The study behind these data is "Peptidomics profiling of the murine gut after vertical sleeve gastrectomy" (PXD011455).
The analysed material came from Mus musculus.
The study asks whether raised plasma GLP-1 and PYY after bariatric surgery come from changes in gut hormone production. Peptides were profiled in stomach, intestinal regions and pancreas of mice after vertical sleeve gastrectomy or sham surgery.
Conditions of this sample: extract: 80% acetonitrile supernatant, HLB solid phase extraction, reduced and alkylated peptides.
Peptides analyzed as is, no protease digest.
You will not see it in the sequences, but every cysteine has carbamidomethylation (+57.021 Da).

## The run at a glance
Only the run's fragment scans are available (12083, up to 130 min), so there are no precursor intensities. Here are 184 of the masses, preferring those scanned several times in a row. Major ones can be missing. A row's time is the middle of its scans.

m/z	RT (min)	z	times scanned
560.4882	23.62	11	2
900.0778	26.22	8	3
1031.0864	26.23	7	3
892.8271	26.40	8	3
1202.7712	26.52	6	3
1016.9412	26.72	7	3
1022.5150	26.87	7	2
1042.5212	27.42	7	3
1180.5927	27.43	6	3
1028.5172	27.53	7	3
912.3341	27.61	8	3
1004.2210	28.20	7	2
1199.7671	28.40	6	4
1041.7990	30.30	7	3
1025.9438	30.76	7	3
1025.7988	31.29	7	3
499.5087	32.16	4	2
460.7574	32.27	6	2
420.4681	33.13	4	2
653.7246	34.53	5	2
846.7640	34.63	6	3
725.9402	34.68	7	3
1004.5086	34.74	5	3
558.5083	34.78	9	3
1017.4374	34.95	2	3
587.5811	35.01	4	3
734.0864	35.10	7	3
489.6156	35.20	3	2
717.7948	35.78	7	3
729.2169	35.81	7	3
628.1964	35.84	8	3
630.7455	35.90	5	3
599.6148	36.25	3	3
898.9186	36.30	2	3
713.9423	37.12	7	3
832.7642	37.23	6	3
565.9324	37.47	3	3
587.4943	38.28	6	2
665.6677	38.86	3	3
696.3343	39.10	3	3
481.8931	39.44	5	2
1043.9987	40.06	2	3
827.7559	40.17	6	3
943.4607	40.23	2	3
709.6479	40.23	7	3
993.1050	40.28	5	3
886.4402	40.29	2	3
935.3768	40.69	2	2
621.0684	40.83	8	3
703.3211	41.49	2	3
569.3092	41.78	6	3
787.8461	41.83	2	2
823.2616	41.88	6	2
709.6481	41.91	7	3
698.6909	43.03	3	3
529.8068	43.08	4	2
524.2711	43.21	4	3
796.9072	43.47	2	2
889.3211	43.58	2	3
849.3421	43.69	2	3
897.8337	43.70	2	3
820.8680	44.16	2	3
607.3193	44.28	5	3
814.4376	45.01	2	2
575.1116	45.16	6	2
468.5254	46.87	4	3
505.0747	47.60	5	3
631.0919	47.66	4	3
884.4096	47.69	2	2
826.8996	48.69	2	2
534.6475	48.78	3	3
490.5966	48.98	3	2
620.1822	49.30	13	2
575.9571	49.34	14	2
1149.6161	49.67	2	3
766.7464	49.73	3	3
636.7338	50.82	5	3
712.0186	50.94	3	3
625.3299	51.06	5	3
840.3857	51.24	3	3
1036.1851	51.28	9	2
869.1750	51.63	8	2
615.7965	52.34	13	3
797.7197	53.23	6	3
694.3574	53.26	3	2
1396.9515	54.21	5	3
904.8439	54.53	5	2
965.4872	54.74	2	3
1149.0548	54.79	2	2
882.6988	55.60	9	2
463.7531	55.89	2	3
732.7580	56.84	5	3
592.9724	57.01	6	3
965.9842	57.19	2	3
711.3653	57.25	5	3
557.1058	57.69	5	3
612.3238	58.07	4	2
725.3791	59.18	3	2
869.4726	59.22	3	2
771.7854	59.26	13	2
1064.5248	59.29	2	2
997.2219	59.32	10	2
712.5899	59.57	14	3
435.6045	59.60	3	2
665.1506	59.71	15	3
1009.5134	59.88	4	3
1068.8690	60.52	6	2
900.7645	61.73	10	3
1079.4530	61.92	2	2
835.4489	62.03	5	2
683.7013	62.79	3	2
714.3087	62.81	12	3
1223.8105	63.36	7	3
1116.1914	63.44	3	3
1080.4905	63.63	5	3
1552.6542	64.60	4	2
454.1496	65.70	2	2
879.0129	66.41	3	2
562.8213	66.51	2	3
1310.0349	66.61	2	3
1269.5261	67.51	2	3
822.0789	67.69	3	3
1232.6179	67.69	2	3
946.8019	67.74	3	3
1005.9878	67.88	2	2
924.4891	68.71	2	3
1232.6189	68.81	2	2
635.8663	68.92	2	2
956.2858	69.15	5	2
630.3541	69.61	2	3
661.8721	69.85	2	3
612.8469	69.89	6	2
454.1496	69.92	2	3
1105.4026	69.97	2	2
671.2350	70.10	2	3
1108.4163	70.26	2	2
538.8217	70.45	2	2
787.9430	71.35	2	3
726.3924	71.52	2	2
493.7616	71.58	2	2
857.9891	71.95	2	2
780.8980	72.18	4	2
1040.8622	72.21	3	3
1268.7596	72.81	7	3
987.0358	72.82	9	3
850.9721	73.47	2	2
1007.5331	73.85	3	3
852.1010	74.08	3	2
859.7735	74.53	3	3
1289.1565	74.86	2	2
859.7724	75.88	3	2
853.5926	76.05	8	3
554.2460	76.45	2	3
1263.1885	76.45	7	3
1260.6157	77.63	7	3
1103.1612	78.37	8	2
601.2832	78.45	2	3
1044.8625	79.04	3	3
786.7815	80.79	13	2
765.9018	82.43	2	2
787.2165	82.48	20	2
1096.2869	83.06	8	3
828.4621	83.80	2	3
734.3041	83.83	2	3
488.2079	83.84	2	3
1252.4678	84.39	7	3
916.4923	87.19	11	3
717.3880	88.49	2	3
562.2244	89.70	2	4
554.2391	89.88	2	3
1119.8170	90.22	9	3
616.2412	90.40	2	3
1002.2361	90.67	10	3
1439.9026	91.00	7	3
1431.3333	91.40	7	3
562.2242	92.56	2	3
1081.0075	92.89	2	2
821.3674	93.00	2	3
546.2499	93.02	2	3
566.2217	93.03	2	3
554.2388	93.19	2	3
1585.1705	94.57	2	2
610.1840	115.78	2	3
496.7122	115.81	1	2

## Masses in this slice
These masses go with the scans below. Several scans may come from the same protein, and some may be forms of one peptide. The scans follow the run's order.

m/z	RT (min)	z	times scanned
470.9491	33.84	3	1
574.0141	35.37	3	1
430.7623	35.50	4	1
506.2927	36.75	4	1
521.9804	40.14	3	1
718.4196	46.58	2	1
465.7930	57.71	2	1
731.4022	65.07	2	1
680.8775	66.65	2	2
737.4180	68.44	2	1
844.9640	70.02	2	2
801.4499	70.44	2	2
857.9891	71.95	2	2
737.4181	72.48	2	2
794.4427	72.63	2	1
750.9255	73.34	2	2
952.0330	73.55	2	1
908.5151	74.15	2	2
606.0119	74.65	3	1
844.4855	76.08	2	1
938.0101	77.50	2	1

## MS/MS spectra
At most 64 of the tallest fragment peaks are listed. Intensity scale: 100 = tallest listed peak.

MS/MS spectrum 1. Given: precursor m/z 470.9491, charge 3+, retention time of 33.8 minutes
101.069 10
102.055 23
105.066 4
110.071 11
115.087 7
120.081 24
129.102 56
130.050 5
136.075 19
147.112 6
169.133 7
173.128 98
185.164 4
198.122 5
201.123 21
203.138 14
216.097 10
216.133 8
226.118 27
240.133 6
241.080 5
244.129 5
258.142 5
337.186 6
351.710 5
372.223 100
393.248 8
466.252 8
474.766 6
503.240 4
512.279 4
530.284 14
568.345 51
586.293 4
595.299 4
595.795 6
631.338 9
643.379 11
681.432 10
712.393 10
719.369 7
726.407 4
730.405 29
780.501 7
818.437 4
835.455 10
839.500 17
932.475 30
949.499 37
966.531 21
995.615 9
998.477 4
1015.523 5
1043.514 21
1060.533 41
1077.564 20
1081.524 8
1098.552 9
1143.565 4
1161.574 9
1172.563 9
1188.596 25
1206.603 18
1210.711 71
What it could be: {"SLSQSKVLPVPQK": 0.99}
Fragment annotation: 147.112 y1 +K; 372.223 y3 +PQ; 568.345 y5 +PV; 681.432 y6 +L; 780.501 y7 +V; 995.615 y9 +SK; 1210.711 y11 +SQ; 201.123 b2 +SL; 503.240 b5 +SQS; 631.338 b6 +K; 730.405 b7 +V; 129.102 y1-H2O; 258.142 y2-NH3; 712.393 b7-H2O; 173.128 a2; 198.122 int PQ-CO; 216.097 int SQ; 216.133 int SK; 226.118 int PQ; 101.069 Q immonium

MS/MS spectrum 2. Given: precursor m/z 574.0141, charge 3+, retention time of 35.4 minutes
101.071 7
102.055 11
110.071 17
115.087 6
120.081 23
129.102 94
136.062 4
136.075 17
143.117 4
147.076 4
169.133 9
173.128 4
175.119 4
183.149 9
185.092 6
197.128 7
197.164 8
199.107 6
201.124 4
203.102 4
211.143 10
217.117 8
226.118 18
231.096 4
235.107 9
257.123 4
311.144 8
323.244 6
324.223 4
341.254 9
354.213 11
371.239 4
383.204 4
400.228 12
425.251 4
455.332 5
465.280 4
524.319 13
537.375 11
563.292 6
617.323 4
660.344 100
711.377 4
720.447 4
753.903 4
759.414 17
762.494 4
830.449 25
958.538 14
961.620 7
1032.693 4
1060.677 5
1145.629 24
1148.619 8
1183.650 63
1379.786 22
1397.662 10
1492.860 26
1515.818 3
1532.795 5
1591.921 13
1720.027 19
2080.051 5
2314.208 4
What it could be: {"KVLPVPQKAVPYPQR": 0.99}
Fragment annotation: 175.119 y1 +R; 400.228 y3 +PQ; 563.292 y4 +Y; 660.344 y5 +P; 759.414 y6 +V; 830.449 y7 +A; 958.538 y8 +K; 1183.650 y10 +PQ; 1379.786 y12 +PV; 1492.860 y13 +L; 1591.921 y14 +V; 341.254 b3 +KVL; 537.375 b5 +PV; 762.494 b7 +PQ; 961.620 b9 +KA; 1060.677 b10 +V; 383.204 y3-NH3; 211.143 b2-NH3; 323.244 b3-H2O; 324.223 b3-NH3; 1032.693 a10; 1720.027 p; 169.133 int PV-CO; 197.128 int PV; 226.118 int PQ; 354.213 int PQK; 425.251 int PQKA; 524.319 int PQKAV; 101.071 Q immonium; 136.075 Y immonium

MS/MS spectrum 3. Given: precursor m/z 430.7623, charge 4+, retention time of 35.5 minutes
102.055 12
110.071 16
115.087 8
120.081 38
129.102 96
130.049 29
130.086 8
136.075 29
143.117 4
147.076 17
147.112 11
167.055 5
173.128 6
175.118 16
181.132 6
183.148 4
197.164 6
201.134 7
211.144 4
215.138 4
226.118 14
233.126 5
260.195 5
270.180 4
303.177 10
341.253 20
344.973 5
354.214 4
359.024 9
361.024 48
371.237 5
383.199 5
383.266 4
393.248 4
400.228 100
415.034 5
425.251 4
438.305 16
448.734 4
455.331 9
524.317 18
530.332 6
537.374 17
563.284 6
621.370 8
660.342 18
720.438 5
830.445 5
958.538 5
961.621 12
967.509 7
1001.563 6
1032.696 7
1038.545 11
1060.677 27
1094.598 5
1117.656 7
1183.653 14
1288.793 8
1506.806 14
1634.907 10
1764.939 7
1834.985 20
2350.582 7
The same neutral mass as scan 2, in a different charge state and at about the same time. Shared peaks include scan 2's b9, b10, y1, y3, y5, y7, y8 and y10.
What it could be: {"KVLPVPQKAVPYPQR": 0.99}
Fragment annotation: 175.118 y1 +R; 303.177 y2 +Q; 400.228 y3 +P; 660.342 y5 +PY; 830.445 y7 +AV; 958.538 y8 +K; 1183.653 y10 +PQ; 341.253 b3 +KVL; 438.305 b4 +P; 537.374 b5 +V; 961.621 b9; 1060.677 b10 +V; 383.199 y3-NH3; 211.144 b2-NH3; 354.214 int PQK; 425.251 int PQKA; 524.317 int PQKAV; 621.370 int PVPQKA; 136.075 Y immonium

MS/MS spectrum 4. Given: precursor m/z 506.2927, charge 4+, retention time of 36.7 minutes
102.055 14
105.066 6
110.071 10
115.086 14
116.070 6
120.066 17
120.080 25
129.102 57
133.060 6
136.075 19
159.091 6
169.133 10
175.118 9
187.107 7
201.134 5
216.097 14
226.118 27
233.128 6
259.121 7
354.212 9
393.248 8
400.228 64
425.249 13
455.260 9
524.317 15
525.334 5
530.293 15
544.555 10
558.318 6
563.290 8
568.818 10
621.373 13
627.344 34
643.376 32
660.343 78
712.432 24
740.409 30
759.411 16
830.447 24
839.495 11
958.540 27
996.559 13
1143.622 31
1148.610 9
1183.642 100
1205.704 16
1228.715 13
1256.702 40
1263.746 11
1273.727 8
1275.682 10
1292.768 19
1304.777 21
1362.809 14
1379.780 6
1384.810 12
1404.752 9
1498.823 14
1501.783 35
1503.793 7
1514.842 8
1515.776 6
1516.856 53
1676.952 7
Against scan 2, the neutral mass is about 302.12 Da heavier. Shared peaks include that scan's y3, y4, y5, y6, y7, y8, y10 and y12. Shifted by that mass: scan 2's b3 to 643.376 (b6 here), b5 to 839.495 (b8 here), b9 to 1263.746 (b12 here), b10 to 1362.809 (b13 here).
What it could be: {"SQSKVLPVPQKAVPYPQR": 0.99}
Fragment annotation: 175.118 y1 +R; 400.228 y3 +PQ; 563.290 y4 +Y; 660.343 y5 +P; 759.411 y6 +V; 830.447 y7 +A; 958.540 y8 +K; 1183.642 y10 +PQ; 1379.780 y12 +PV; 216.097 b2 +SQ; 530.293 b5 +SKV; 643.376 b6 +L; 839.495 b8 +PV; 1263.746 b12; 1362.809 b13 +V; 354.212 int PQK; 425.249 int PQKA; 524.317 int PQKAV; 621.373 int PVPQKA; 136.075 Y immonium

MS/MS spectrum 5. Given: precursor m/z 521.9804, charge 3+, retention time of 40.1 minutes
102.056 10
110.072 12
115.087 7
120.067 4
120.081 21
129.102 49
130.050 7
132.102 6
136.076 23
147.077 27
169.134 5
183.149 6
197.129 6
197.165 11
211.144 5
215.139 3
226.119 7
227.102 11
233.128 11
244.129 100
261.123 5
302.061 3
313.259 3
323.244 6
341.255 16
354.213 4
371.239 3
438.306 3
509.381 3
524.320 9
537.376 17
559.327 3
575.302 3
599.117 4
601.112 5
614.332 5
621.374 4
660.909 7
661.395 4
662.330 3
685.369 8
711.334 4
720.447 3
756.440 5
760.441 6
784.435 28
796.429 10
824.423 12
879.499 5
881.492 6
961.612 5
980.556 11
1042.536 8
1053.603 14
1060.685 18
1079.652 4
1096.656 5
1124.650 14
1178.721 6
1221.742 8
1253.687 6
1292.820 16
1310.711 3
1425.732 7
Compared with scan 3, this peptide measures about 156.10 Da lighter. The peaks in common include that scan's b3, b4, b5, b9 and b10. Moved by the same mass: scan 3's y2 to 147.077 (y1 here), y3 to 244.129 (y2 here).
What it could be: {"KVLPVPQKAVPYPQ": 0.99}
Fragment annotation: 147.077 y1 +Q; 244.129 y2 +P; 341.255 b3 +KVL; 438.306 b4 +P; 537.376 b5 +V; 961.612 b9; 1060.685 b10 +V; 660.909 b12++ +PY; 130.050 y1-NH3; 226.119 y2-H2O; 227.102 y2-NH3; 211.144 b2-NH3; 323.244 b3-H2O; 313.259 a3; 509.381 a5; 354.213 int PQK; 524.320 int PQKAV; 621.374 int PVPQKA; 136.076 Y immonium

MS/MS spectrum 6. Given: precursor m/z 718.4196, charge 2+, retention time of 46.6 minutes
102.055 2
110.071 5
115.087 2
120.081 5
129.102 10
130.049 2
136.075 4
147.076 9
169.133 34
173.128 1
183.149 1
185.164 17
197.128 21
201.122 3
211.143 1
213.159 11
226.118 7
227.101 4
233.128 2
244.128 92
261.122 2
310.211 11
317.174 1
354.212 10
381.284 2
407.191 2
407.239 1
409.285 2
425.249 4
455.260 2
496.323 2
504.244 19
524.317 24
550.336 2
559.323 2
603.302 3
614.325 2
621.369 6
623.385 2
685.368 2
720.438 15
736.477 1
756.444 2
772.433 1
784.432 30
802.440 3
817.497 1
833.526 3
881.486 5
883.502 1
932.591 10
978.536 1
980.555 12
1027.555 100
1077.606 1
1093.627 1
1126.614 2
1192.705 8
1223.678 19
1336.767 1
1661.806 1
Against scan 5, this peptide measures about 128.09 Da lighter. Recurring here: scan 5's y1 and y2. Moved by the same mass: that scan's b3 to 213.159 (b2 here), b4 to 310.211 (b3 here), b5 to 409.285 (b4 here), b9 to 833.526 (b8 here), b10 to 932.591 (b9 here).
What it could be: {"VLPVPQKAVPYPQ": 0.99}
Fragment annotation: 147.076 y1 +Q; 244.128 y2 +P; 407.191 y3 +Y; 504.244 y4 +P; 802.440 y7 +KAV; 1027.555 y9 +PQ; 1126.614 y10 +V; 1223.678 y11 +P; 1336.767 y12 +L; 213.159 b2 +VL; 310.211 b3 +P; 409.285 b4 +V; 833.526 b8; 932.591 b9 +V; 1192.705 b11 +PY; 130.049 y1-NH3; 226.118 y2-H2O; 227.101 y2-NH3; 185.164 a2; 381.284 a4; 169.133 int PV-CO; 183.149 int LP-CO; 197.128 int PV; 211.143 int LP; 233.128 int PY-CO; 261.122 int PY; 354.212 int PQK; 425.249 int PQKA; 524.317 int PQKAV; 550.336 int PVPQK; 621.369 int PVPQKA; 136.075 Y immonium

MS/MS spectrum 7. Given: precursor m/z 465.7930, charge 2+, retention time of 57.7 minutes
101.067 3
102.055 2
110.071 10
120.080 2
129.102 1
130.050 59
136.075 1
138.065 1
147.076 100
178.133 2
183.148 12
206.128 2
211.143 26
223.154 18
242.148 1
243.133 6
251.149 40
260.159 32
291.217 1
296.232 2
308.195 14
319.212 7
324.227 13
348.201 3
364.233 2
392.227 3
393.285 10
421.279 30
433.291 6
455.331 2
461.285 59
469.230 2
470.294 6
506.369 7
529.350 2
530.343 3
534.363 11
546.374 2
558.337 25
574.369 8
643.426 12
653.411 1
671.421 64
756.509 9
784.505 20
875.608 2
What it could be: {"HLPLPLLQ": 0.95}
Fragment annotation: 147.076 y1 +Q; 260.159 y2 +L; 470.294 y4 +PL; 251.149 b2 +HL; 348.201 b3 +P; 461.285 b4 +L; 558.337 b5 +P; 671.421 b6 +L; 784.505 b7 +L; 130.050 y1-NH3; 242.148 y2-H2O; 243.133 y2-NH3; 653.411 b6-H2O; 223.154 a2; 433.291 a4; 530.343 a5; 643.426 a6; 756.509 a7; 183.148 int LP-CO; 211.143 int LP; 308.195 int PLP; 324.227 int LPL; 421.279 int LPLP; 534.363 int PLPLL; 110.071 H immonium

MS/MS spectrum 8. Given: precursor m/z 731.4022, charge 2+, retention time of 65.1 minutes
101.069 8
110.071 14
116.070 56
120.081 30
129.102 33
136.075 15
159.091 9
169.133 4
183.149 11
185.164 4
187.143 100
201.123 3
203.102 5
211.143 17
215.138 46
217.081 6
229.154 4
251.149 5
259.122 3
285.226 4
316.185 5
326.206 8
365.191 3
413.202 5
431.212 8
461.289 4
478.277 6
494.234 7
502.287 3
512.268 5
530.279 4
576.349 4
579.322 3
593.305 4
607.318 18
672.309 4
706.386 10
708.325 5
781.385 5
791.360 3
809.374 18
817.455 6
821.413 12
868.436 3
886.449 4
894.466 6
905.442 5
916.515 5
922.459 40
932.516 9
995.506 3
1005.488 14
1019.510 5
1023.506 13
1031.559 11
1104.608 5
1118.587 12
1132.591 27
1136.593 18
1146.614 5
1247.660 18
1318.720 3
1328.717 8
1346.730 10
What it could be: {"TLTDVENLHLPLP": 0.99}
Fragment annotation: 116.070 y1 +P; 229.154 y2 +L; 326.206 y3 +P; 576.349 y5 +HL; 932.516 y8 +ENL; 1146.614 y10 +DV; 1247.660 y11 +T; 215.138 b2 +TL; 316.185 b3 +T; 431.212 b4 +D; 530.279 b5 +V; 886.449 b8 +ENL; 1023.506 b9 +H; 1136.593 b10 +L; 1346.730 b12 +PL; 211.143 y2-H2O; 413.202 b4-H2O; 868.436 b8-H2O; 1005.488 b9-H2O; 1118.587 b10-H2O; 1328.717 b12-H2O; 187.143 a2; 502.287 a5; 995.506 a9; 217.081 int TD; 251.149 int LH; 365.191 int NLH; 461.289 int LHLP; 478.277 int NLHL; 494.234 int ENLH; 110.071 H immonium

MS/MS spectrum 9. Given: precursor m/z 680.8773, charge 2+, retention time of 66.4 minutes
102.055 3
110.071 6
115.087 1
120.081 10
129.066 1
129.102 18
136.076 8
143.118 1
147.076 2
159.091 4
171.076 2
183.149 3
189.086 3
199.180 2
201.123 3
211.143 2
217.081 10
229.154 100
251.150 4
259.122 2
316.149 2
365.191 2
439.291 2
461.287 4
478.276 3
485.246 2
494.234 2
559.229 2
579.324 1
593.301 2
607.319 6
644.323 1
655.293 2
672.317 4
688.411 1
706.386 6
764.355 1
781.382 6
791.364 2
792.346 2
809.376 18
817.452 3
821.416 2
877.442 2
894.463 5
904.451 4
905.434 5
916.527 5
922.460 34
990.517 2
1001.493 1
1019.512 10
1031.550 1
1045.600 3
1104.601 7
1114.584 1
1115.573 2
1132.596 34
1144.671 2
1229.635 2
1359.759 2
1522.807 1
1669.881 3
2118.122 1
What it could be: {"TDVENLHLPLPL": 0.99}
Fragment annotation: 229.154 y2 +PL; 439.291 y4 +PL; 1045.600 y9; 1144.671 y10 +V; 217.081 b2 +TD; 316.149 b3 +V; 559.229 b5 +EN; 672.317 b6 +L; 809.376 b7 +H; 922.460 b8 +L; 1019.512 b9 +P; 1132.596 b10 +L; 211.143 y2-H2O; 655.293 b6-NH3; 791.364 b7-H2O; 792.346 b7-NH3; 904.451 b8-H2O; 905.434 b8-NH3; 1001.493 b9-H2O; 1114.584 b10-H2O; 1115.573 b10-NH3; 189.086 a2; 644.323 a6; 781.382 a7; 894.463 a8; 1104.601 a10; 251.150 int LH; 365.191 int NLH; 461.287 int LHLP; 478.276 int NLHL; 494.234 int ENLH; 102.055 E immonium; 110.071 H immonium

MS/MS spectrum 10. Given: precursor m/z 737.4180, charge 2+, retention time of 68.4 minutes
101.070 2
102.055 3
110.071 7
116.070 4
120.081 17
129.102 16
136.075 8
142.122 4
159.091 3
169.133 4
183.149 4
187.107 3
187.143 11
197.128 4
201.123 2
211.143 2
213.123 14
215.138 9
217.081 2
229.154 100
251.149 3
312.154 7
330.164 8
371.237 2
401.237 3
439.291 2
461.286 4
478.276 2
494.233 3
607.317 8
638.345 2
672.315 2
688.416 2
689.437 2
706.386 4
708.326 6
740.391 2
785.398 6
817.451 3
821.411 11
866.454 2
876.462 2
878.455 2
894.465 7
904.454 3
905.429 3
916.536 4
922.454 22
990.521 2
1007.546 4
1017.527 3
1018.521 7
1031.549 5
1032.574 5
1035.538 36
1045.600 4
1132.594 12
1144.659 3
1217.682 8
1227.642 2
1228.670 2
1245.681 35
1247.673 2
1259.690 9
Compared with scan 9, this peptide measures about 113.08 Da heavier. Recurring here: scan 9's y2, y4, y9 and y10. Moved by the same mass: scan 9's b2 to 330.164 (b3 here), b5 to 672.315 (b6 here), b6 to 785.398 (b7 here), b7 to 922.454 (b8 here), b8 to 1035.538 (b9 here).
What it could be: {"LTDVENLHLPLPL": 0.99}
Fragment annotation: 229.154 y2 +PL; 439.291 y4 +PL; 689.437 y6 +HL; 1045.600 y9 +ENL; 1144.659 y10 +V; 1259.690 y11 +D; 215.138 b2 +LT; 330.164 b3 +D; 672.315 b6 +VEN; 785.398 b7 +L; 922.454 b8 +H; 1035.538 b9 +L; 1132.594 b10 +P; 1245.681 b11 +L; 211.143 y2-H2O; 197.128 b2-H2O; 312.154 b3-H2O; 904.454 b8-H2O; 905.429 b8-NH3; 1017.527 b9-H2O; 1018.521 b9-NH3; 1228.670 b11-NH3; 187.143 a2; 894.465 a8; 1007.546 a9; 1217.682 a11; 217.081 int TD; 251.149 int LH; 461.286 int LHLP; 478.276 int NLHL; 494.233 int ENLH; 102.055 E immonium; 110.071 H immonium

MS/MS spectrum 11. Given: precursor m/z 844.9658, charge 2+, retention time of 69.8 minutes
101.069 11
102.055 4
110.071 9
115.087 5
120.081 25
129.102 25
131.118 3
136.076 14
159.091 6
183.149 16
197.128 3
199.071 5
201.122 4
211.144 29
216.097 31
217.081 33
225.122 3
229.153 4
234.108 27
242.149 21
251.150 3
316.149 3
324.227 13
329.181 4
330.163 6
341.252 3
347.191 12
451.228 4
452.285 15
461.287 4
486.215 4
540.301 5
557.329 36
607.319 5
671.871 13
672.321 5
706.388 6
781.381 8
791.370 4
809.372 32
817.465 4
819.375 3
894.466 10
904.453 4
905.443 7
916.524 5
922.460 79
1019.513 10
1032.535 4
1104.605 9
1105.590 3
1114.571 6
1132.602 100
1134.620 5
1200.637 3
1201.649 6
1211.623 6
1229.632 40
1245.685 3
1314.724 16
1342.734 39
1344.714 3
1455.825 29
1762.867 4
Compared with scan 9, the neutral mass is about 328.18 Da heavier. Recurring here: scan 9's b2, b3, b6, b7, b8, b9 and b10. Shifted by that mass: scan 9's y2 to 557.329 (y5 here).
What it could be: {"TDVENLHLPLPLLQS": 0.99}
Fragment annotation: 234.108 y2 +QS; 347.191 y3 +L; 557.329 y5 +PL; 217.081 b2 +TD; 316.149 b3 +V; 672.321 b6 +ENL; 809.372 b7 +H; 922.460 b8 +L; 1019.513 b9 +P; 1132.602 b10 +L; 1342.734 b12 +PL; 671.871 b12++; 1455.825 b13 +L; 216.097 y2-H2O; 329.181 y3-H2O; 330.163 y3-NH3; 540.301 y5-NH3; 199.071 b2-H2O; 791.370 b7-H2O; 904.453 b8-H2O; 905.443 b8-NH3; 781.381 a7; 894.466 a8; 1104.605 a10; 183.149 int LP-CO; 211.144 int LP; 242.149 int LQ; 251.150 int LH; 324.227 int LPL; 452.285 int PLLQ; 461.287 int LHLP; 101.069 Q immonium; 102.055 E immonium; 110.071 H immonium

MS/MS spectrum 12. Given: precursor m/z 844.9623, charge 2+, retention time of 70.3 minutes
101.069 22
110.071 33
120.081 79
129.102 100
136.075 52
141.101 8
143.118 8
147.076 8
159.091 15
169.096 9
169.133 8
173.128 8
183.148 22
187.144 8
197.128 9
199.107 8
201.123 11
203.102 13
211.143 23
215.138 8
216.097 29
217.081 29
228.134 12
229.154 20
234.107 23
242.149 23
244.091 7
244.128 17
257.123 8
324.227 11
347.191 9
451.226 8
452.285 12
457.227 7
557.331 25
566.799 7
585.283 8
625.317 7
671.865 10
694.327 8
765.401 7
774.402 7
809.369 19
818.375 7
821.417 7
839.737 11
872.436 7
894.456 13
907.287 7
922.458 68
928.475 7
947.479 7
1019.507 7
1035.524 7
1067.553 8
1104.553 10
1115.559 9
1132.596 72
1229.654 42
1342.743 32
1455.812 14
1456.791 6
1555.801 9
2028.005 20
Same precursor as scan 11. Recurring here: that scan's b9, b10, b12, b12++, b13, y2, y3 and y5.
What it could be: {"TDVENLHLPLPLLQS": 0.99}
Fragment annotation: 234.107 y2 +QS; 347.191 y3 +L; 557.331 y5 +PL; 217.081 b2 +TD; 809.369 b7; 922.458 b8 +L; 1019.507 b9 +P; 1132.596 b10 +L; 566.799 b10++; 1229.654 b11 +P; 1342.743 b12 +L; 671.865 b12++; 1455.812 b13 +L; 216.097 y2-H2O; 1115.559 b10-NH3; 324.227 int LPL; 452.285 int PLLQ; 101.069 Q immonium; 110.071 H immonium

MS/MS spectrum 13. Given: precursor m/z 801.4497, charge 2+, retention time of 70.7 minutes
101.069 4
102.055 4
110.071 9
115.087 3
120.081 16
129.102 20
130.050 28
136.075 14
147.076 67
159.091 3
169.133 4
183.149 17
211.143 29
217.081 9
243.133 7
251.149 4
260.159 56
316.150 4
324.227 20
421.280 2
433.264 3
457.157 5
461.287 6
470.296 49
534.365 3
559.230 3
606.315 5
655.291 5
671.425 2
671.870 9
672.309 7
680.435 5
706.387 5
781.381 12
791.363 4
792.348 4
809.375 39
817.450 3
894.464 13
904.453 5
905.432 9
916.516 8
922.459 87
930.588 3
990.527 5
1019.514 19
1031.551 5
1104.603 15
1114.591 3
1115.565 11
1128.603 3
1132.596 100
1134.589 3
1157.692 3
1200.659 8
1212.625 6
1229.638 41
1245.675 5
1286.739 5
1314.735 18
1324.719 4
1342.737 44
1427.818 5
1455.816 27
Against scan 12, this peptide measures about 87.03 Da lighter. Shared peaks include scan 12's b7, b8, b9, b10, b11, b12, b12++ and b13. Moved by the same mass: that scan's y3 to 260.159 (y2 here), y5 to 470.296 (y4 here).
What it could be: {"TDVENLHLPLPLLQ": 0.99}
Fragment annotation: 147.076 y1 +Q; 260.159 y2 +L; 470.296 y4 +PL; 680.435 y6 +PL; 1157.692 y10; 1286.739 y11 +E; 217.081 b2 +TD; 316.150 b3 +V; 559.230 b5 +EN; 672.309 b6 +L; 809.375 b7 +H; 922.459 b8 +L; 1019.514 b9 +P; 1132.596 b10 +L; 1229.638 b11 +P; 1342.737 b12 +L; 671.870 b12++; 1455.816 b13 +L; 130.050 y1-NH3; 243.133 y2-NH3; 655.291 b6-NH3; 791.363 b7-H2O; 792.348 b7-NH3; 904.453 b8-H2O; 905.432 b8-NH3; 1114.591 b10-H2O; 1115.565 b10-NH3; 1212.625 b11-NH3; 606.315 b11-H2O++; 1324.719 b12-H2O; 781.381 a7; 894.464 a8; 1104.603 a10; 1314.735 a12; 1427.818 a13; 183.149 int LP-CO; 211.143 int LP; 251.149 int LH; 324.227 int LPL; 421.280 int LPLP; 461.287 int LHLP; 534.365 int PLPLL; 101.069 Q immonium; 102.055 E immonium; 110.071 H immonium

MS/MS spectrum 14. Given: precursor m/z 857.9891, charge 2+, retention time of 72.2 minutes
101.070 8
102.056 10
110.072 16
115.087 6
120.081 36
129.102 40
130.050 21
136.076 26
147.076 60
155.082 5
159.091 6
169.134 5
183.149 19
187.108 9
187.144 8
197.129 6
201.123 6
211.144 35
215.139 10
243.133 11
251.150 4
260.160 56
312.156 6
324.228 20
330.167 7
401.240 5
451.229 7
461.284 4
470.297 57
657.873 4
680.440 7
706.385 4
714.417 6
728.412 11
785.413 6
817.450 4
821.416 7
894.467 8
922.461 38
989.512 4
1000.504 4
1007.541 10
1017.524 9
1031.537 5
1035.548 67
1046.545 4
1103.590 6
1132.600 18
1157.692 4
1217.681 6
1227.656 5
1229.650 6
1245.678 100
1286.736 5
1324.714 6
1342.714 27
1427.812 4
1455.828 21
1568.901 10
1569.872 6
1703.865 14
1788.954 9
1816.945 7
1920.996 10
Relative to scan 13, the neutral mass is about 113.08 Da heavier. Shared peaks include that scan's y1, y2, y4, y6, y10 and y11. Shifted by that mass: that scan's b2 to 330.167 (b3 here), b7 to 922.461 (b8 here), b8 to 1035.548 (b9 here), b9 to 1132.600 (b10 here), b10 to 1245.678 (b11 here).
What it could be: {"LTDVENLHLPLPLLQ": 0.99}
Fragment annotation: 147.076 y1 +Q; 260.160 y2 +L; 470.297 y4 +PL; 680.440 y6 +PL; 1157.692 y10; 1286.736 y11 +E; 215.139 b2 +LT; 330.167 b3 +D; 785.413 b7; 922.461 b8 +H; 1035.548 b9 +L; 1132.600 b10 +P; 1245.678 b11 +L; 1455.828 b13 +PL; 728.412 b13++; 1568.901 b14 +L; 130.050 y1-NH3; 243.133 y2-NH3; 197.129 b2-H2O; 312.156 b3-H2O; 1017.524 b9-H2O; 1324.714 b12-H2O; 187.144 a2; 894.467 a8; 1217.681 a11; 183.149 int LP-CO; 211.144 int LP; 251.150 int LH; 324.228 int LPL; 461.284 int LHLP; 101.070 Q immonium; 102.056 E immonium; 110.072 H immonium

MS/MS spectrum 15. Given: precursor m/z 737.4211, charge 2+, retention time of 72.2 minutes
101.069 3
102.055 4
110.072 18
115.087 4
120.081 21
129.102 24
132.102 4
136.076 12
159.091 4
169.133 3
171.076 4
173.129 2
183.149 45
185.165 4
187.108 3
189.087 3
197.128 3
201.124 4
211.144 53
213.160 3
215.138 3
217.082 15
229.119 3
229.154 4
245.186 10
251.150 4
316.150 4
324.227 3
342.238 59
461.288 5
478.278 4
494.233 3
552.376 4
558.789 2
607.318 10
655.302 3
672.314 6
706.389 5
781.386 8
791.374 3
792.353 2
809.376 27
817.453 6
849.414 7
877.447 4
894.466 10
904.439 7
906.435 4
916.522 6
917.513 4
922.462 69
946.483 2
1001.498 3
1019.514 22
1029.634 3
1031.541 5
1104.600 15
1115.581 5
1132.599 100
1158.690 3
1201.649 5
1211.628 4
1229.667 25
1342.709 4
Relative to scan 9, the neutral mass is about 113.09 Da heavier. Recurring here: that scan's b2, b3, b6, b7, b8, b9 and b10. Shifted by that mass: that scan's y2 to 342.238 (y3 here), y4 to 552.376 (y5 here), y9 to 1158.690 (y10 here).
What it could be: {"TDVENLHLPLPLL": 0.99}
Fragment annotation: 132.102 y1 +L; 245.186 y2 +L; 342.238 y3 +P; 552.376 y5 +PL; 1158.690 y10; 217.082 b2 +TD; 316.150 b3 +V; 672.314 b6 +ENL; 809.376 b7 +H; 922.462 b8 +L; 1019.514 b9 +P; 1132.599 b10 +L; 324.227 y3-H2O; 791.374 b7-H2O; 792.353 b7-NH3; 1001.498 b9-H2O; 1115.581 b10-NH3; 189.087 a2; 781.386 a7; 894.466 a8; 1104.600 a10; 183.149 int LP-CO; 201.124 int VE-CO; 211.144 int LP; 229.119 int VE; 251.150 int LH; 461.288 int LHLP; 478.278 int NLHL; 494.233 int ENLH; 102.055 E immonium; 110.072 H immonium

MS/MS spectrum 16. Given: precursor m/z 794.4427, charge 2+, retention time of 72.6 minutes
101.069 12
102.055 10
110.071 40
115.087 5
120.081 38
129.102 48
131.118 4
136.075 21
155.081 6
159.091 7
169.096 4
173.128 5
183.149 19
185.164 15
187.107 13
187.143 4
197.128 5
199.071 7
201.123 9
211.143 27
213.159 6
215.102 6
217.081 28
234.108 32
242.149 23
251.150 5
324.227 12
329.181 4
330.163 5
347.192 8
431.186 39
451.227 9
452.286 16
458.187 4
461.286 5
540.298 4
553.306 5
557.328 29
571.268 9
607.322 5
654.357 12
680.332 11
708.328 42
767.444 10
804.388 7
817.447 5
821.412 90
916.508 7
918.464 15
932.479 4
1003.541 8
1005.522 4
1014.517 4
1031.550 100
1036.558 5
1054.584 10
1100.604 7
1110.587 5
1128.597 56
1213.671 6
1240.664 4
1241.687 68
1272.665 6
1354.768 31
Relative to scan 12, the neutral mass is about 101.04 Da lighter. Recurring here: scan 12's y2, y3 and y5. Moved by the same mass: that scan's b7 to 708.328 (b6 here), b8 to 821.412 (b7 here), b9 to 918.464 (b8 here), b10 to 1031.550 (b9 here), b11 to 1128.597 (b10 here).
What it could be: {"DVENLHLPLPLLQS": 0.99}
Fragment annotation: 234.108 y2 +QS; 347.192 y3 +L; 557.328 y5 +PL; 215.102 b2 +DV; 458.187 b4 +EN; 571.268 b5 +L; 708.328 b6 +H; 821.412 b7 +L; 918.464 b8 +P; 1031.550 b9 +L; 1128.597 b10 +P; 1241.687 b11 +L; 1354.768 b12 +L; 217.081 y2-NH3; 329.181 y3-H2O; 330.163 y3-NH3; 540.298 y5-NH3; 804.388 b7-NH3; 451.227 b8-NH3++; 1014.517 b9-NH3; 1110.587 b10-H2O; 187.107 a2; 680.332 a6; 1100.604 a10; 183.149 int LP-CO; 211.143 int LP; 242.149 int LQ; 251.150 int LH; 324.227 int LPL; 452.286 int PLLQ; 461.286 int LHLP; 101.069 Q immonium; 102.055 E immonium; 110.071 H immonium

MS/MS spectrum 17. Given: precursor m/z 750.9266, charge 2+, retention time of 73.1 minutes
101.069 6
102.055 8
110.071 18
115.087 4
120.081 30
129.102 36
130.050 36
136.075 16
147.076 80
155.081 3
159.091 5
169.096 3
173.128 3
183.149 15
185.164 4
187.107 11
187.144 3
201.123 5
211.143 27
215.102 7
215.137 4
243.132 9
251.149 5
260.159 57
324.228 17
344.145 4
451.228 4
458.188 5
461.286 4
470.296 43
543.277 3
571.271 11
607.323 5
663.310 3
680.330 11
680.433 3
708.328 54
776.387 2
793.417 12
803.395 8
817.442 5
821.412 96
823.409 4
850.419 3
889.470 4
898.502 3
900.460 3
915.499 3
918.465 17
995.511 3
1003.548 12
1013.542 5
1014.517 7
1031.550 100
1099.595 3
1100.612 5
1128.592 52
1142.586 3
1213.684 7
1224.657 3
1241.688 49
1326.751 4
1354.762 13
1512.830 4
Relative to scan 16, this peptide measures about 87.03 Da lighter. Recurring here: that scan's b5, b6, b7, b8, b9, b10, b11 and b12. Moved by the same mass: that scan's y2 to 147.076 (y1 here), y3 to 260.159 (y2 here), y5 to 470.296 (y4 here).
What it could be: {"DVENLHLPLPLLQ": 0.99}
Fragment annotation: 147.076 y1 +Q; 260.159 y2 +L; 470.296 y4 +PL; 680.433 y6 +PL; 215.102 b2 +DV; 344.145 b3 +E; 458.188 b4 +N; 571.271 b5 +L; 708.328 b6 +H; 821.412 b7 +L; 918.465 b8 +P; 1031.550 b9 +L; 1128.592 b10 +P; 1241.688 b11 +L; 1354.762 b12 +L; 130.050 y1-NH3; 243.132 y2-NH3; 803.395 b7-H2O; 900.460 b8-H2O; 1013.542 b9-H2O; 1014.517 b9-NH3; 1224.657 b11-NH3; 187.107 a2; 543.277 a5; 680.330 a6; 793.417 a7; 1003.548 a9; 1100.612 a10; 1213.684 a11; 183.149 int LP-CO; 211.143 int LP; 251.149 int LH; 324.228 int LPL; 461.286 int LHLP; 102.055 E immonium; 110.071 H immonium

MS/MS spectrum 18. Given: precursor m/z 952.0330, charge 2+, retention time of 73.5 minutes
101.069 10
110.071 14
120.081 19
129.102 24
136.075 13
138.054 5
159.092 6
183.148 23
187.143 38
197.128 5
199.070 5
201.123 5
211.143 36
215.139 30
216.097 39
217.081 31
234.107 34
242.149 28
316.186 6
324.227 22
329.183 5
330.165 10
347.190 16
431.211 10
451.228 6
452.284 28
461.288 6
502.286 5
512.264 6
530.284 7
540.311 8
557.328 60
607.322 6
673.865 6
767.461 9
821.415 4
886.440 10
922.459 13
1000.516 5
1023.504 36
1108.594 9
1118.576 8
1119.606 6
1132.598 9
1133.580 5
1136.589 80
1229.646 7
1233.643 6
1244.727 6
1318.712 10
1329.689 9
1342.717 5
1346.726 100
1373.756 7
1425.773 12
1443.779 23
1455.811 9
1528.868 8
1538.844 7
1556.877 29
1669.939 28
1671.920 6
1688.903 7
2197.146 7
Against scan 11, the neutral mass is about 214.13 Da heavier. Shared peaks include scan 11's y2, y3 and y5. Shifted by that mass: that scan's b2 to 431.211 (b4 here), b3 to 530.284 (b5 here), b6 to 886.440 (b8 here), b7 to 1023.504 (b9 here), b8 to 1136.589 (b10 here).
What it could be: {"TLTDVENLHLPLPLLQS": 0.99}
Fragment annotation: 234.107 y2 +QS; 347.190 y3 +L; 557.328 y5 +PL; 767.461 y7 +PL; 1244.727 y11; 1373.756 y12 +E; 1688.903 y15 +TDV; 215.139 b2 +TL; 316.186 b3 +T; 431.211 b4 +D; 530.284 b5 +V; 886.440 b8 +ENL; 1023.504 b9 +H; 512.264 b9++; 1136.589 b10 +L; 1233.643 b11 +P; 1346.726 b12 +L; 673.865 b12++; 1443.779 b13 +P; 1556.877 b14 +L; 1669.939 b15 +L; 216.097 y2-H2O; 217.081 y2-NH3; 329.183 y3-H2O; 330.165 y3-NH3; 1455.811 y13-NH3; 197.128 b2-H2O; 1118.576 b10-H2O; 1329.689 b12-NH3; 1425.773 b13-H2O; 1538.844 b14-H2O; 187.143 a2; 502.286 a5; 1108.594 a10; 1528.868 a14; 183.148 int LP-CO; 211.143 int LP; 242.149 int LQ; 324.227 int LPL; 452.284 int PLLQ; 461.288 int LHLP; 101.069 Q immonium; 110.071 H immonium

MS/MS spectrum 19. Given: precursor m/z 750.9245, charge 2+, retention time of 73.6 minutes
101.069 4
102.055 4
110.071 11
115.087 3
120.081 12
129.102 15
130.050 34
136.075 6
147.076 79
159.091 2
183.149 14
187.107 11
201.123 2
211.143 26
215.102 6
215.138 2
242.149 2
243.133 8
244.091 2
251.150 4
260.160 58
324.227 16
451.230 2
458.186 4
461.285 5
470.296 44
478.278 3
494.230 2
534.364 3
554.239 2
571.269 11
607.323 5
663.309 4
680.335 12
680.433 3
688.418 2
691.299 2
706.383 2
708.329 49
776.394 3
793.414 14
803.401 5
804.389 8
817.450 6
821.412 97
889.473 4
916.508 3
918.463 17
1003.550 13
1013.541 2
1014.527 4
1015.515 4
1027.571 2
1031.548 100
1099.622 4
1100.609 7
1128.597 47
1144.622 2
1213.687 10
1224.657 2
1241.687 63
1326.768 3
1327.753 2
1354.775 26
Same precursor as scan 17. The peaks in common include scan 17's b9, b10, b11, b12, y1, y2, y4 and y6.
What it could be: {"DVENLHLPLPLLQ": 0.99}
Fragment annotation: 147.076 y1 +Q; 260.160 y2 +L; 470.296 y4 +PL; 680.433 y6 +PL; 215.102 b2 +DV; 458.186 b4 +EN; 571.269 b5 +L; 708.329 b6 +H; 821.412 b7 +L; 918.463 b8 +P; 1031.548 b9 +L; 1128.597 b10 +P; 1241.687 b11 +L; 1354.775 b12 +L; 130.050 y1-NH3; 242.149 y2-H2O; 243.133 y2-NH3; 554.239 b5-NH3; 691.299 b6-NH3; 803.401 b7-H2O; 804.389 b7-NH3; 1013.541 b9-H2O; 1014.527 b9-NH3; 1224.657 b11-NH3; 187.107 a2; 680.335 a6; 793.414 a7; 1003.550 a9; 1100.609 a10; 1213.687 a11; 1326.768 a12; 183.149 int LP-CO; 211.143 int LP; 244.091 int EN; 251.150 int LH; 324.227 int LPL; 461.285 int LHLP; 478.278 int NLHL; 494.230 int ENLH; 534.364 int PLPLL; 101.069 Q immonium; 102.055 E immonium; 110.071 H immonium

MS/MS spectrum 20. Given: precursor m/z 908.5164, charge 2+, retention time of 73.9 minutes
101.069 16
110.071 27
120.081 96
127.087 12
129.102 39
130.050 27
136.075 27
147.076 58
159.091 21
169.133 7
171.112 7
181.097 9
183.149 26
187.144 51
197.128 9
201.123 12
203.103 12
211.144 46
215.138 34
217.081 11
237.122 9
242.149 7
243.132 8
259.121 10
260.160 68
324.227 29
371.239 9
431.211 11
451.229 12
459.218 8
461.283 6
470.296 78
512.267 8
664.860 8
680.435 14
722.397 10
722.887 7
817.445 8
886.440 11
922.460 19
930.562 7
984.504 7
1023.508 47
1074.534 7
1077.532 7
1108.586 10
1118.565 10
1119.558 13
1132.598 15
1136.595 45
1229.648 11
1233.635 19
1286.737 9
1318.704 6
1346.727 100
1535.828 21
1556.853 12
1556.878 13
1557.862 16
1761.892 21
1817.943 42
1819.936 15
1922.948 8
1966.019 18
Compared with scan 18, this peptide measures about 87.03 Da lighter. Recurring here: that scan's b4, b8, b9, b9++, b10, b11, b12 and b14. Moved by the same mass: scan 18's y2 to 147.076 (y1 here), y3 to 260.160 (y2 here), y5 to 470.296 (y4 here), y7 to 680.435 (y6 here), y12 to 1286.737 (y11 here).
What it could be: {"TLTDVENLHLPLPLLQ": 0.99}
Fragment annotation: 147.076 y1 +Q; 260.160 y2 +L; 470.296 y4 +PL; 680.435 y6 +PL; 930.562 y8 +HL; 1286.737 y11 +ENL; 215.138 b2 +TL; 431.211 b4 +TD; 886.440 b8; 1023.508 b9 +H; 512.267 b9++; 1136.595 b10 +L; 1233.635 b11 +P; 1346.727 b12 +L; 722.397 b13++ +P; 1556.878 b14 +L; 130.050 y1-NH3; 242.149 y2-H2O; 243.132 y2-NH3; 197.128 b2-H2O; 1118.565 b10-H2O; 1119.558 b10-NH3; 664.860 b12-H2O++; 187.144 a2; 183.149 int LP-CO; 211.144 int LP; 217.081 int TD; 324.227 int LPL; 461.283 int LHLP; 101.069 Q immonium; 110.071 H immonium

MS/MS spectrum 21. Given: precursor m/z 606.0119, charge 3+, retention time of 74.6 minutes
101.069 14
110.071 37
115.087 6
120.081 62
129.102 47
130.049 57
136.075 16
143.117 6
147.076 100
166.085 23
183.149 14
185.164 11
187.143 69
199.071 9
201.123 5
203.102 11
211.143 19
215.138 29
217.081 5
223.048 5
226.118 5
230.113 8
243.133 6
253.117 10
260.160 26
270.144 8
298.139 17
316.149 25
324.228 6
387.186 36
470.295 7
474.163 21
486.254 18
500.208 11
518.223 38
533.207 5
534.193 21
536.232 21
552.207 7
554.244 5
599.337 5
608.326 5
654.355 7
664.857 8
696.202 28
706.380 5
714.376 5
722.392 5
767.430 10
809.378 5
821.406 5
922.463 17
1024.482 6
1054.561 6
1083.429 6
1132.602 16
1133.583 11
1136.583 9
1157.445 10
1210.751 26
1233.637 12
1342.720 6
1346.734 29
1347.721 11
The same neutral mass as scan 20, in a different charge state. Recurring here: scan 20's b2, b10, b11, b12, b13++, y1, y2 and y4.
What it could be: {"TLTDVENLHLPLPLLQ": 0.90}
Fragment annotation: 147.076 y1 +Q; 260.160 y2 +L; 470.295 y4 +PL; 215.138 b2 +TL; 1136.583 b10; 1233.637 b11 +P; 1346.734 b12 +L; 722.392 b13++ +P; 130.049 y1-NH3; 243.133 y2-NH3; 608.326 b11-H2O++; 664.857 b12-H2O++; 187.143 a2; 298.139 int TDV-H2O; 316.149 int TDV; 324.228 int LPL; 110.071 H immonium

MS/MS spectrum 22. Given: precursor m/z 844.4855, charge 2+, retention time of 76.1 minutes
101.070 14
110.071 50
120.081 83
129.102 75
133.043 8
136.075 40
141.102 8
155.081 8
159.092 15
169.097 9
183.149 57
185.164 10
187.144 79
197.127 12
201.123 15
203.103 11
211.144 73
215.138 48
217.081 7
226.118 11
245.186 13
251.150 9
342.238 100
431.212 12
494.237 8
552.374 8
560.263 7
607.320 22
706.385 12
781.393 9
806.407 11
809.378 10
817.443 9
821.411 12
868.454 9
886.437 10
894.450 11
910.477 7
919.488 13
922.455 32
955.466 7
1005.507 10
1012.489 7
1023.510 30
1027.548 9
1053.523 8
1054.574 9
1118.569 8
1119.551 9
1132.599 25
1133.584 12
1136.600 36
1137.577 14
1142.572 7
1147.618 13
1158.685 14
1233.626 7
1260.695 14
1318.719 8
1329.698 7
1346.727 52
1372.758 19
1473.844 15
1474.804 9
Against scan 21, the neutral mass is about 128.06 Da lighter. The peaks in common include that scan's b2, b10, b11 and b12. Moved by the same mass: scan 21's y4 to 342.238 (y3 here).
What it could be: {"TLTDVENLHLPLPLL": 0.99}
Fragment annotation: 245.186 y2 +LL; 342.238 y3 +P; 552.374 y5 +PL; 1158.685 y10; 1372.758 y12 +DV; 1473.844 y13 +T; 215.138 b2 +TL; 431.212 b4 +TD; 886.437 b8; 1023.510 b9 +H; 1136.600 b10 +L; 1233.626 b11 +P; 1346.727 b12 +L; 197.127 b2-H2O; 1005.507 b9-H2O; 1118.569 b10-H2O; 1119.551 b10-NH3; 1329.698 b12-NH3; 187.144 a2; 183.149 int LP-CO; 211.144 int LP; 217.081 int TD; 251.150 int LH; 494.237 int ENLH; 110.071 H immonium

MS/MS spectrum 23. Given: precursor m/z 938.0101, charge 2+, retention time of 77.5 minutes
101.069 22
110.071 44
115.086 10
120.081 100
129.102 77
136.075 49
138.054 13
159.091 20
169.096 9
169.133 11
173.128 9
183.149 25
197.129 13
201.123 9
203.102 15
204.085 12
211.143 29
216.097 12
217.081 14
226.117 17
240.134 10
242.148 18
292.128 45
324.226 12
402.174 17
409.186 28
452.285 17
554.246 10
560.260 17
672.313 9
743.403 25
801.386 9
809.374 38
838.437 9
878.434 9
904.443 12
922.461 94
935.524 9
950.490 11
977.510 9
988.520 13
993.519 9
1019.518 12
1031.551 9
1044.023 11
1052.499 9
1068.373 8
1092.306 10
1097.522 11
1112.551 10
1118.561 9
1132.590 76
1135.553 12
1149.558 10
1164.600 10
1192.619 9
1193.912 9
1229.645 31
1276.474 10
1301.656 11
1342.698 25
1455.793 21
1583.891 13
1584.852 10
Compared with scan 11, the neutral mass is about 186.09 Da heavier. The peaks in common include that scan's b2, b6, b7, b8, b9 and b10. Moved by the same mass: that scan's y5 to 743.403 (y6 here).
What it could be: {"TDVENLHLPLPLLQSW": 0.90}
Fragment annotation: 292.128 y2 +SW; 743.403 y6; 217.081 b2 +TD; 672.313 b6; 809.374 b7 +H; 922.461 b8 +L; 1019.518 b9 +P; 1132.590 b10 +L; 1229.645 b11 +P; 1455.793 b13 +LL; 1583.891 b14 +Q; 402.174 y3-H2O; 935.524 y8-H2O; 904.443 b8-H2O; 324.226 int LPL; 452.285 int PLLQ; 101.069 Q immonium; 110.071 H immonium; 159.091 W immonium

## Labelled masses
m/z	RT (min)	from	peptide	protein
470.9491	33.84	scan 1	SLSQSKVLPVPQK	CSN2 of Bos taurus, a contaminant
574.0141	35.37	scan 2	KVLPVPQKAVPYPQR	CSN2 of Bos taurus, a contaminant
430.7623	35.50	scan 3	KVLPVPQKAVPYPQR	CSN2 of Bos taurus, a contaminant
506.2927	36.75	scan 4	SQSKVLPVPQKAVPYPQR	CSN2 of Bos taurus, a contaminant
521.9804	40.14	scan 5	KVLPVPQKAVPYPQ	CSN2 of Bos taurus, a contaminant
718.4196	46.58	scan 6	VLPVPQKAVPYPQ	CSN2 of Bos taurus, a contaminant
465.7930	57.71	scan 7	HLPLPLLQ	CSN2 of Bos taurus, a contaminant
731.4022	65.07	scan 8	TLTDVENLHLPLP	CSN2 of Bos taurus, a contaminant
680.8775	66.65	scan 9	TDVENLHLPLPL	CSN2 of Bos taurus, a contaminant
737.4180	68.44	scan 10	LTDVENLHLPLPL	CSN2 of Bos taurus, a contaminant
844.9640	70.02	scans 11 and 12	TDVENLHLPLPLLQS	CSN2 of Bos taurus, a contaminant
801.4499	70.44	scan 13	TDVENLHLPLPLLQ	CSN2 of Bos taurus, a contaminant
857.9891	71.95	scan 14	LTDVENLHLPLPLLQ	CSN2 of Bos taurus, a contaminant
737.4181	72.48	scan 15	TDVENLHLPLPLL	CSN2 of Bos taurus, a contaminant
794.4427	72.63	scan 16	DVENLHLPLPLLQS	CSN2 of Bos taurus, a contaminant
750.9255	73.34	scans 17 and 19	DVENLHLPLPLLQ	CSN2 of Bos taurus, a contaminant
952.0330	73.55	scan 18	TLTDVENLHLPLPLLQS	CSN2 of Bos taurus, a contaminant
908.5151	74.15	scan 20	TLTDVENLHLPLPLLQ	CSN2 of Bos taurus, a contaminant
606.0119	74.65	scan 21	TLTDVENLHLPLPLLQ	CSN2 of Bos taurus, a contaminant
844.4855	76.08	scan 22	TLTDVENLHLPLPLL	CSN2 of Bos taurus, a contaminant
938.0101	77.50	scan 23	TDVENLHLPLPLLQSW	CSN2 of Bos taurus, a contaminant

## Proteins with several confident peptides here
- Scans 1, 2, 3, 4, 5, 6, 7, 8, 9, 10, 11, 12, 13, 14, 15, 16, 17, 18, 19, 20, 21, 22 and 23: 19 peptides of Beta-casein (CSN2, P02666, Bos taurus), a common contaminant. These scans cover residues 141-158 and 179-198 of its 224 residues.